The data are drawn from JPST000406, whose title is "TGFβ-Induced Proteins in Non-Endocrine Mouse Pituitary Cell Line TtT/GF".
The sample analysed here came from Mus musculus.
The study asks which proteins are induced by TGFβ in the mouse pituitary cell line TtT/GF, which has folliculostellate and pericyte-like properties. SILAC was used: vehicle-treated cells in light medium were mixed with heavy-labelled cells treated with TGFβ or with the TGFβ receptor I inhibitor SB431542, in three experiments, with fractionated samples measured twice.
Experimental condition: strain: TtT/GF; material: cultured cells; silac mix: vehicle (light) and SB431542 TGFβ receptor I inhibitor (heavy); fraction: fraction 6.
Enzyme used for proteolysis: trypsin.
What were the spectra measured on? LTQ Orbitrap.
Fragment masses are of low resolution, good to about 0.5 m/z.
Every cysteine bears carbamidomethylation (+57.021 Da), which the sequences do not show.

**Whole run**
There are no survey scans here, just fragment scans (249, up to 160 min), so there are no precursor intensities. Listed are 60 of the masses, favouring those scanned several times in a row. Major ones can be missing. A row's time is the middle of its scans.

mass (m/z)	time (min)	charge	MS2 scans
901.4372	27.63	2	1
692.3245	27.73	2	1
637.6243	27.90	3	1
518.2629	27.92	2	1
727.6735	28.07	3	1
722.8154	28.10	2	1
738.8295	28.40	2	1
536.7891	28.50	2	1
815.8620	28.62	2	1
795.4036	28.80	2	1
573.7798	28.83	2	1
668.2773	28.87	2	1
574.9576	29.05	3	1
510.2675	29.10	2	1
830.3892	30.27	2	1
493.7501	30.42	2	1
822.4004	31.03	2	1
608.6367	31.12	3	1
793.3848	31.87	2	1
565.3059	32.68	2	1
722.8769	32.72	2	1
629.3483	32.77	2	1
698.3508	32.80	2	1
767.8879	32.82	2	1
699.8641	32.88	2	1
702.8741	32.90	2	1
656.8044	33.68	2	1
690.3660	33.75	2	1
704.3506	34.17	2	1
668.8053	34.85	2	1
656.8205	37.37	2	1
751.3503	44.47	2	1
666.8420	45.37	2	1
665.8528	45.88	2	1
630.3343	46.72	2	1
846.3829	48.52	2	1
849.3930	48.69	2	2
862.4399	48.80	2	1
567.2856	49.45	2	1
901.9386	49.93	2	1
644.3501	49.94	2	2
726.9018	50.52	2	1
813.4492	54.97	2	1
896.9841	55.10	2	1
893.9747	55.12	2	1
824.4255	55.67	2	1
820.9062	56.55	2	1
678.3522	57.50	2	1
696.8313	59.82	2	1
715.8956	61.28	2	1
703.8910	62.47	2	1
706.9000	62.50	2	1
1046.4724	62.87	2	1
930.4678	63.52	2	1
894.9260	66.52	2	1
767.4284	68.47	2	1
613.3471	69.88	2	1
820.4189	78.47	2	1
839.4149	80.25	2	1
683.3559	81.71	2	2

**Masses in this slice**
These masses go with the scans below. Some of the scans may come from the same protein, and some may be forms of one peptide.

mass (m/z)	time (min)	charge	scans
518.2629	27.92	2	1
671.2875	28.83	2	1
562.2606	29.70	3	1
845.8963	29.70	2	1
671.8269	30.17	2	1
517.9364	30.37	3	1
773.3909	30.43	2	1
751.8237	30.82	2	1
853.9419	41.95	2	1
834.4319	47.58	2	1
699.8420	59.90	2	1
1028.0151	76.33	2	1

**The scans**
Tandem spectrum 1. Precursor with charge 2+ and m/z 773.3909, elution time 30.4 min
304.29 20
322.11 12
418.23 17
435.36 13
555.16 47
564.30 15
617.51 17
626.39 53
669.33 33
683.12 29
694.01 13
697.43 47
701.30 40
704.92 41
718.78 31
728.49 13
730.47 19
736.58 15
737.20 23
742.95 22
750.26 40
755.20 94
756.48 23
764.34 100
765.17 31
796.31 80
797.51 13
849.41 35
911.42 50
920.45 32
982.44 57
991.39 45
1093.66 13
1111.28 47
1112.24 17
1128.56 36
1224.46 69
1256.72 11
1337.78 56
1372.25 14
Best match: HALLEADVAAHQDR, probability 0.99
Protein: Spectrin alpha chain, non-erythrocytic 1 (Sptan1, P16546)
What each peak is: 304.29 b3-H2O; 322.11 b3; 418.23 y3; 435.36 b4; 555.16 y4; 564.30 b5; 617.51 b6-H2O; 626.39 y5; 669.33 y12++; 697.43 y6; 704.92 y13++; 750.26 b7; 764.34 prec-H2O++; 796.31 y7; 849.41 b8; 911.42 y8; 920.45 b9; 982.44 y9; 991.39 b10; 1111.28 y10; 1112.24 y10 iso1; 1128.56 b11; 1224.46 y11; 1256.72 b12; 1337.78 y12

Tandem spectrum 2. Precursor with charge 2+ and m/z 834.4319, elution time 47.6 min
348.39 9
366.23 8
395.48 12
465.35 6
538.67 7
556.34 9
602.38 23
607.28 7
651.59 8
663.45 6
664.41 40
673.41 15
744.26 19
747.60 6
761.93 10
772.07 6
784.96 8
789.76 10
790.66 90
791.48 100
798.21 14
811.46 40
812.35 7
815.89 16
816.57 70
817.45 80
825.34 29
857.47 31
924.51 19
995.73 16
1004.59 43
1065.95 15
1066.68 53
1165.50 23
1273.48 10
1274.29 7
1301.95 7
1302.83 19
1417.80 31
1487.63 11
Best match: HLDHVAALFPGDVDR(+6.02), probability 0.99
Protein: Glycogen phosphorylase, brain form (Pygb, Q8CI94)
What each peak is: 348.39 b3-H2O; 366.23 b3; 395.48 y3; 602.38 b5; 664.41 y6; 673.41 b6; 744.26 b7; 811.46 y7; 812.35 y7 iso1; 825.34 prec-H2O++; 857.47 b8; 924.51 y8; 995.73 y9; 1004.59 b9; 1066.68 y10; 1165.50 y11; 1273.48 b12; 1274.29 b12 iso1; 1302.83 y12; 1417.80 y13; 1487.63 b14

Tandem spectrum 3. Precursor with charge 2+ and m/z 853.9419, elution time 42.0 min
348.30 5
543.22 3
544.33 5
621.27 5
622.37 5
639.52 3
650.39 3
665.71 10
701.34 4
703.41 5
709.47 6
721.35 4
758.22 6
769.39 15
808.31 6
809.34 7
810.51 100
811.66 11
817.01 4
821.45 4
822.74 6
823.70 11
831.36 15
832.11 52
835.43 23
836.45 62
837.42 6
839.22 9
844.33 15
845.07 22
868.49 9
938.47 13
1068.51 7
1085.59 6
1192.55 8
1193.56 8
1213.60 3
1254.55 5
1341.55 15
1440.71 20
Best match: HEVSGETVVFQGGGLGK(+6.02), probability 0.99
Protein: Proteasome adapter and scaffold protein ECM29 (Ecpas, Q6PDI5)
What each peak is: 348.30 b3-H2O; 543.22 b10++; 621.27 b6-H2O; 769.39 y8; 821.45 b8-H2O; 839.22 b8; 845.07 prec-H2O++; 868.49 y9; 938.47 b9; 1068.51 y11; 1085.59 b10; 1213.60 b11; 1254.55 y13; 1341.55 y14; 1440.71 y15

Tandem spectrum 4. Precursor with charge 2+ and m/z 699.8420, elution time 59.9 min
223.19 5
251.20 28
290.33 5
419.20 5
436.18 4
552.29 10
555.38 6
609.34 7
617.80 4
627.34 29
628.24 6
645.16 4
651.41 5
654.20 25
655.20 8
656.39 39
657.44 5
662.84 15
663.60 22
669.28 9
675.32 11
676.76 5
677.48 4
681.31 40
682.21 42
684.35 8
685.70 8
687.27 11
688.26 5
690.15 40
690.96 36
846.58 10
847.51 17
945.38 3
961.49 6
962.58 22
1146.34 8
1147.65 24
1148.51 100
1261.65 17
Best match: HLWDYTFGPEK(+6.02), probability 0.99
Protein: Actin-related protein 2 (Actr2, P61161)
What each peak is: 223.19 a2; 251.20 b2; 436.18 y4; 552.29 b4; 684.35 y6; 687.27 a5; 847.51 y7; 962.58 y8; 1148.51 y9; 1261.65 y10

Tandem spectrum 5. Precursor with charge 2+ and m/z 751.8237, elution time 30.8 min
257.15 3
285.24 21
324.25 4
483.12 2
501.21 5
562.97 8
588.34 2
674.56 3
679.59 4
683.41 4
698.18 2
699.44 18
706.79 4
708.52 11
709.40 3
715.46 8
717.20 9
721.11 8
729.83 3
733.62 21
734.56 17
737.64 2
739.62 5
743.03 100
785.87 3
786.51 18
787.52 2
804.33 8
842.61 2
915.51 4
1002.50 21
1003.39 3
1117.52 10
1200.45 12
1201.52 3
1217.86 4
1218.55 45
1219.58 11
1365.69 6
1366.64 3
Best match: HFTDSESPCFNR(+6.02), probability 0.99
Protein: E3 ubiquitin-protein ligase RNF14 (Rnf14, Q9JI90)
What each peak is: 257.15 a2; 285.24 b2; 483.12 b4-H2O; 501.21 b4; 588.34 b5; 683.41 y11++; 699.44 y5; 717.20 b6; 743.03 prec-H2O++; 786.51 y6; 787.52 y6 iso1; 804.33 b7; 915.51 y7; 1002.50 y8; 1003.39 y8 iso1; 1117.52 y9; 1218.55 y10; 1219.58 y10 iso1; 1365.69 y11; 1366.64 y11 iso1

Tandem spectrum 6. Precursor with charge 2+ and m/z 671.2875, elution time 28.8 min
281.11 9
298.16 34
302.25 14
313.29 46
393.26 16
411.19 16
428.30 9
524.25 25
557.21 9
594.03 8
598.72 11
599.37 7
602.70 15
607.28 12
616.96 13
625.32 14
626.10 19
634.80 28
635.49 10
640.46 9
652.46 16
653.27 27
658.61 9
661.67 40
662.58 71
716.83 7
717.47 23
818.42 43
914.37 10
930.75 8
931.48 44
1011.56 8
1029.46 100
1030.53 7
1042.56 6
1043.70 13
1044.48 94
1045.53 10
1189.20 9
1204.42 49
Best match: HCLLTCEDCK(+6.02), probability 0.99
Protein: OCIA domain-containing protein 2 (Ociad2, Q9D8W7)
What each peak is: 281.11 b2-NH3; 298.16 b2; 313.29 y2; 393.26 b3-H2O or b6++; 411.19 b3; 428.30 y3; 524.25 b4; 557.21 y4; 602.70 y9++; 607.28 b5-H2O; 625.32 b5; 662.58 prec-H2O++; 717.47 y5; 818.42 y6; 914.37 b7; 931.48 y7; 1011.56 b8-H2O; 1029.46 b8; 1030.53 b8 iso1; 1044.48 y8; 1045.53 y8 iso1; 1204.42 y9

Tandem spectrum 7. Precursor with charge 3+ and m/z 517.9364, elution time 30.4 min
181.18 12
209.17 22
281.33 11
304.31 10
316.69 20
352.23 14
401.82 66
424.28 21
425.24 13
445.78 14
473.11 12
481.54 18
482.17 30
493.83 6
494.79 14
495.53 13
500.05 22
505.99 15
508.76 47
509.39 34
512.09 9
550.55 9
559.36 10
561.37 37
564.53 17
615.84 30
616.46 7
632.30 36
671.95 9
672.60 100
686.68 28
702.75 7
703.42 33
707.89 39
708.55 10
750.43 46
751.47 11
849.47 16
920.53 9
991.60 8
Against scan 1, the neutral mass is about 6.02 Da heavier. The peaks in common include scan 1's b7, b8, b9 and b10. Moved by the same mass, divided by the ion's charge: scan 1's y3 to 424.28, y4 to 561.37, y5 to 632.30, y6 to 703.42, y12++ to 672.60.
Best match: HALLEADVAAHQDR(+6.02), probability 0.99
Protein: Spectrin alpha chain, non-erythrocytic 1 (Sptan1, P16546)
What each peak is: 181.18 y1; 209.17 b2; 281.33 y4++; 304.31 b3-H2O; 316.69 y5++; 352.23 y6++; 401.82 y7++; 424.28 y3; 494.79 y9++; 512.09 prec-H2O+++; 550.55 y10-H2O++; 559.36 y10++; 561.37 y4; 615.84 y11++; 632.30 y5; 672.60 y12++; 686.68 b13++; 703.42 y6; 707.89 y13++; 750.43 b7; 751.47 b7 iso1; 849.47 b8; 920.53 b9; 991.60 b10

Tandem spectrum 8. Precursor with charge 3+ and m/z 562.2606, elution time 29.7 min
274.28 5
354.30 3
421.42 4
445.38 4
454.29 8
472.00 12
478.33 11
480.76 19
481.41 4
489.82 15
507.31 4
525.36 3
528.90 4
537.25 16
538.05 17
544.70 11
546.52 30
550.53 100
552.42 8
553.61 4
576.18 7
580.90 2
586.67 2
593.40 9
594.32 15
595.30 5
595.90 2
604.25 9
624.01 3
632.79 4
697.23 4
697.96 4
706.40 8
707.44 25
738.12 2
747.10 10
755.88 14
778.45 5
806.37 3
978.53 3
Best match: HTGPNSPDTANDGFVR, probability 0.99
Protein: Heterogeneous nuclear ribonucleoprotein H (Hnrnph1, O35737) (or a close relative)
What each peak is: 274.28 y2; 354.30 y6++; 421.42 y3; 445.38 b9-H2O++; 454.29 b9++; 478.33 y4; 480.76 b10-H2O++; 489.82 b10++; 507.31 b5; 538.05 b11-H2O++ or y10-NH3++; 546.52 y10++; 580.90 y11-H2O++; 593.40 y5; 594.32 b6; 604.25 b12++; 632.79 b13++; 706.40 b14++; 707.44 y6; 747.10 b15-H2O++; 755.88 b15++; 778.45 y7; 806.37 b8; 978.53 b10

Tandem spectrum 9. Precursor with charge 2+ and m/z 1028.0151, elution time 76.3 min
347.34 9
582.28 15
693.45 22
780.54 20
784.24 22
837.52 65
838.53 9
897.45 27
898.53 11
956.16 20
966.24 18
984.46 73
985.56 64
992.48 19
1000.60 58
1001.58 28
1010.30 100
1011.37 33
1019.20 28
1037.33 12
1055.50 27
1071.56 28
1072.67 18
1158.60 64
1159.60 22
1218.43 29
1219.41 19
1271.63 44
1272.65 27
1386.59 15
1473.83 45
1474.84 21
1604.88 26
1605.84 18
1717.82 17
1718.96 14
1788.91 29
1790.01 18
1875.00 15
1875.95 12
Best match: HEALMSDLSAYGSSIQALR(+6.02), probability 0.99
Protein: Spectrin alpha chain, non-erythrocytic 1 (Sptan1, P16546)
What each peak is: 347.34 y3-H2O; 582.28 b5; 693.45 y6; 780.54 y7; 784.24 b7; 837.52 y8; 838.53 y8 iso1; 897.45 b8; 898.53 b8 iso1; 984.46 b9; 1000.60 y9; 1001.58 y9 iso1; 1019.20 prec-H2O++; 1055.50 b10; 1071.56 y10; 1072.67 y10 iso1; 1158.60 y11; 1159.60 y11 iso1; 1218.43 b11; 1219.41 b11 iso1; 1271.63 y12; 1272.65 y12 iso1; 1473.83 y14; 1474.84 y14 iso1; 1604.88 y15; 1605.84 y15 iso1; 1717.82 y16; 1718.96 y16 iso1; 1788.91 y17; 1790.01 y17 iso1; 1875.00 b18; 1875.95 b18 iso1

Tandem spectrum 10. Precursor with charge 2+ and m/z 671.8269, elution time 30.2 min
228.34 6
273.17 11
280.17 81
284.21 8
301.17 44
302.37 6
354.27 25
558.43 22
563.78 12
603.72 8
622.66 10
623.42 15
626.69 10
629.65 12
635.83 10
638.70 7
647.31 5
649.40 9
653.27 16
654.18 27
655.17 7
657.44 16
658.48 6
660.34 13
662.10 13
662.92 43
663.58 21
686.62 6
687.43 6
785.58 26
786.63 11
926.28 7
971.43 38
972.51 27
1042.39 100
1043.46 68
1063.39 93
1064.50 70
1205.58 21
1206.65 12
Best match: HYAGEVQYDVR(+6.02), probability 0.99
Protein: Unconventional myosin-X (Myo10, F8VQB6)
What each peak is: 273.17 a2; 280.17 y2; 284.21 b2-NH3; 301.17 b2; 354.27 b3-H2O; 558.43 y4 or b5; 603.72 y10++; 657.44 b6; 658.48 b6 iso1; 662.92 prec-H2O++; 686.62 y5; 785.58 y6 or b7; 971.43 y8; 972.51 y8 iso1; 1042.39 y9; 1043.46 y9 iso1; 1063.39 b9; 1064.50 b9 iso1; 1205.58 y10; 1206.65 y10 iso1

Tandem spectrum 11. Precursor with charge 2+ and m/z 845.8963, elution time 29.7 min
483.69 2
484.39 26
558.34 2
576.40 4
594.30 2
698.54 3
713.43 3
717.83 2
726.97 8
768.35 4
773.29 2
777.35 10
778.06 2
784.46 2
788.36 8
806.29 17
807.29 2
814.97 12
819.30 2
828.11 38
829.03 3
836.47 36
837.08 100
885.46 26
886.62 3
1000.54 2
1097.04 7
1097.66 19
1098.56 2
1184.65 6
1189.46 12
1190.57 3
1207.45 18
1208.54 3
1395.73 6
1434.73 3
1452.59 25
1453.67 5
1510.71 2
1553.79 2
Compared with scan 8, the neutral mass is about 6.02 Da heavier. Recurring here: scan 8's b6 and b8. Moved by the same mass: that scan's y4 to 484.39, y6 to 713.43, y7 to 784.46.
Best match: HTGPNSPDTANDGFVR(+6.02), probability 0.99
Protein: Heterogeneous nuclear ribonucleoprotein H (Hnrnph1, O35737) (or a close relative)
What each peak is: 484.39 y4; 576.40 b6-H2O; 594.30 b6; 698.54 y13++; 713.43 y6; 717.83 y14-H2O++; 726.97 y14++; 768.35 y15-H2O++; 777.35 y15++; 784.46 y7; 788.36 b8-H2O; 806.29 b8; 807.29 b8 iso1; 837.08 prec-H2O++; 885.46 y8; 886.62 y8 iso1; 1000.54 y9; 1097.66 y10; 1098.56 y10 iso1; 1184.65 y11; 1189.46 b12-H2O; 1207.45 b12; 1208.54 b12 iso1; 1395.73 y13; 1434.73 y14-H2O; 1452.59 y14; 1453.67 y14 iso1; 1510.71 b15; 1553.79 y15

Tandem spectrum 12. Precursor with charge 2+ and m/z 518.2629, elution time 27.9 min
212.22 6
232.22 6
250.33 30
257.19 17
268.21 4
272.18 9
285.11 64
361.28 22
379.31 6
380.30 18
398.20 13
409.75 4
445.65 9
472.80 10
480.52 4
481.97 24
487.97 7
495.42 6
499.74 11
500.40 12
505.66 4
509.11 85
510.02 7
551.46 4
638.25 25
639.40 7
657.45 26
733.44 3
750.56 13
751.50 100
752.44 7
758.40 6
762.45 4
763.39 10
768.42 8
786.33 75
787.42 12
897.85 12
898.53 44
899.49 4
Best match: HFISGDEPK(+6.02), probability 0.99
Protein: 2',3'-cyclic-nucleotide 3'-phosphodiesterase (Cnp, P16330)
What each peak is: 232.22 y2-H2O; 250.33 y2; 257.19 a2; 285.11 b2; 361.28 y3-H2O; 379.31 y3; 380.30 b3-H2O; 398.20 b3; 509.11 prec-H2O++; 551.46 y5; 638.25 y6; 657.45 b6; 733.44 y7-H2O; 751.50 y7; 752.44 y7 iso1; 758.40 a7; 768.42 b7-H2O; 786.33 b7; 787.42 b7 iso1; 898.53 y8; 899.49 y8 iso1

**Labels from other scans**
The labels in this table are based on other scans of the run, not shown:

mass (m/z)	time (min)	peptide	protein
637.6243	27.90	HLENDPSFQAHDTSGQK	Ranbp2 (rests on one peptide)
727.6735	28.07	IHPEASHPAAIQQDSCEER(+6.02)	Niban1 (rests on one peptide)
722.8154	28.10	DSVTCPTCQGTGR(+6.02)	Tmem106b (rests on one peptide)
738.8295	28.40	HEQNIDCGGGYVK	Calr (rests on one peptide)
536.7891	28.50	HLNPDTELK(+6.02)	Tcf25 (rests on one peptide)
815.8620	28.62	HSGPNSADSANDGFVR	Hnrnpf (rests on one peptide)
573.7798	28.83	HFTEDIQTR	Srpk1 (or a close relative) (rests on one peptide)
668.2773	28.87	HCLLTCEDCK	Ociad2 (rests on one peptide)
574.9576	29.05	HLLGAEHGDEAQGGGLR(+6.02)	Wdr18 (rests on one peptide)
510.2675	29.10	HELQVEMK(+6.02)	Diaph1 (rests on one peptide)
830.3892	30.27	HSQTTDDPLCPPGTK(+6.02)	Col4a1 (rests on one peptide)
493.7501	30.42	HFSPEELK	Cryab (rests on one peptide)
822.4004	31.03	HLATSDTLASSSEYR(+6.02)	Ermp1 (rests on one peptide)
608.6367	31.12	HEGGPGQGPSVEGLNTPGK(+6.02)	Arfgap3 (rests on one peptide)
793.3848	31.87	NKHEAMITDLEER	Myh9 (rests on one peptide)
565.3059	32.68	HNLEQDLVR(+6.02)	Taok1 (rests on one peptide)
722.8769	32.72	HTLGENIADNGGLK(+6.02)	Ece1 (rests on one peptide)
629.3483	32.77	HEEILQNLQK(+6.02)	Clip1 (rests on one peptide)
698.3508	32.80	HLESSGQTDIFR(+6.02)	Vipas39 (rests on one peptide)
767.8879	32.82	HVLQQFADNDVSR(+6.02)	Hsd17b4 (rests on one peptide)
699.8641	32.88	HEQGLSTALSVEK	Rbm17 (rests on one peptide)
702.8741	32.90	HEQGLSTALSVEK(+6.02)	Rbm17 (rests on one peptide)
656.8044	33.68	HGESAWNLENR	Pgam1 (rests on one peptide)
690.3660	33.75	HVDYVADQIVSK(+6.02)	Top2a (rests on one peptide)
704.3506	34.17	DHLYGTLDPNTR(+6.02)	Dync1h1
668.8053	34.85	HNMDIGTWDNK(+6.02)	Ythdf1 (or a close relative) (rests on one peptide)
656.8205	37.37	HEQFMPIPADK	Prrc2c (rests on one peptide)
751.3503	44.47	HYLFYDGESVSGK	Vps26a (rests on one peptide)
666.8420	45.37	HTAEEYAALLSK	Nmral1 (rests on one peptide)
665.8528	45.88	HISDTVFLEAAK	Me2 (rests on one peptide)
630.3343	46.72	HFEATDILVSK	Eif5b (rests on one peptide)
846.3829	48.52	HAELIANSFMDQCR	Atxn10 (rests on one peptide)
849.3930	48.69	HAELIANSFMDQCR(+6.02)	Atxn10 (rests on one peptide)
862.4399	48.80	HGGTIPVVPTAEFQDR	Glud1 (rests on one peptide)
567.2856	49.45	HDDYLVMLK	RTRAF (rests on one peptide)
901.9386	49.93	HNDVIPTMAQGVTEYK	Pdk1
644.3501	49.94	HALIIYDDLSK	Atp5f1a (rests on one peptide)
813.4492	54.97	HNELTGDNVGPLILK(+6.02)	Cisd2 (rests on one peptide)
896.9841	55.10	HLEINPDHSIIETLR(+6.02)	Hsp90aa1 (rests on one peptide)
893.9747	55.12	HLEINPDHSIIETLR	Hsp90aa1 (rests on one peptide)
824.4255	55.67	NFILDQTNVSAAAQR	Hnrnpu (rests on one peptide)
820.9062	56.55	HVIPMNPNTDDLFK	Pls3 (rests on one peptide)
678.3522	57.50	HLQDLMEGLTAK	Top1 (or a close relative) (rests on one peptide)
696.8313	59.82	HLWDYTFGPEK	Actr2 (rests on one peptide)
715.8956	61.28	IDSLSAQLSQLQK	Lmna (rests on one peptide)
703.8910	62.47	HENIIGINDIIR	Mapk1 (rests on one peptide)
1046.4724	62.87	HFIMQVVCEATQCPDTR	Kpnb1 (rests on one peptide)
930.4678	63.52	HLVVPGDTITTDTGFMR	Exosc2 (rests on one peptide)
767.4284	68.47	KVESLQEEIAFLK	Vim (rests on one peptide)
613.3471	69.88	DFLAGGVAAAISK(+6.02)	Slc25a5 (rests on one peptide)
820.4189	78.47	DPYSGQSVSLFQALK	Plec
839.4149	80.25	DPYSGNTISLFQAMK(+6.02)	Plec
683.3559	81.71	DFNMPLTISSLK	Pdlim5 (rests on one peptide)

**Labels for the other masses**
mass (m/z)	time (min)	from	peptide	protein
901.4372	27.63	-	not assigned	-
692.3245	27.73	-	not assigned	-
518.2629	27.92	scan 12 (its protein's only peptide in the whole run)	HFISGDEPK(+6.02)	Cnp (rests on one peptide)
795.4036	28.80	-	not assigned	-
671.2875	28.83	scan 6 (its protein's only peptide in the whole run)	HCLLTCEDCK(+6.02)	Ociad2 (rests on one peptide)
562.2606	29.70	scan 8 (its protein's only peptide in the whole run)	HTGPNSPDTANDGFVR	Hnrnph1 (or a close relative) (rests on one peptide)
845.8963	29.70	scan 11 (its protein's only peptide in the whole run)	HTGPNSPDTANDGFVR(+6.02)	Hnrnph1 (or a close relative) (rests on one peptide)
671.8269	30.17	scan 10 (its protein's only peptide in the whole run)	HYAGEVQYDVR(+6.02)	Myo10 (rests on one peptide)
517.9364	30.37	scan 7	HALLEADVAAHQDR(+6.02)	Sptan1
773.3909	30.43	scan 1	HALLEADVAAHQDR	Sptan1
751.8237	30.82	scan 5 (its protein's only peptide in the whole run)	HFTDSESPCFNR(+6.02)	Rnf14 (rests on one peptide)
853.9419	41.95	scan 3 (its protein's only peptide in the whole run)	HEVSGETVVFQGGGLGK(+6.02)	Ecpas (rests on one peptide)
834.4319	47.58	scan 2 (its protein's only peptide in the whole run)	HLDHVAALFPGDVDR(+6.02)	Pygb (rests on one peptide)
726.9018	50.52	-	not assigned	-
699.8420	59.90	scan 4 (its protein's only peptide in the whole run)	HLWDYTFGPEK(+6.02)	Actr2 (rests on one peptide)
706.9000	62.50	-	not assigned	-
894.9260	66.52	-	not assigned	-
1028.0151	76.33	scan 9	HEALMSDLSAYGSSIQALR(+6.02)	Sptan1

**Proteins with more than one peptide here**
- Scans 1, 7 and 9: 2 peptides of Spectrin alpha chain, non-erythrocytic 1 (Sptan1, P16546). These scans cover residues 720-733 and 932-950 of its 2472 residues.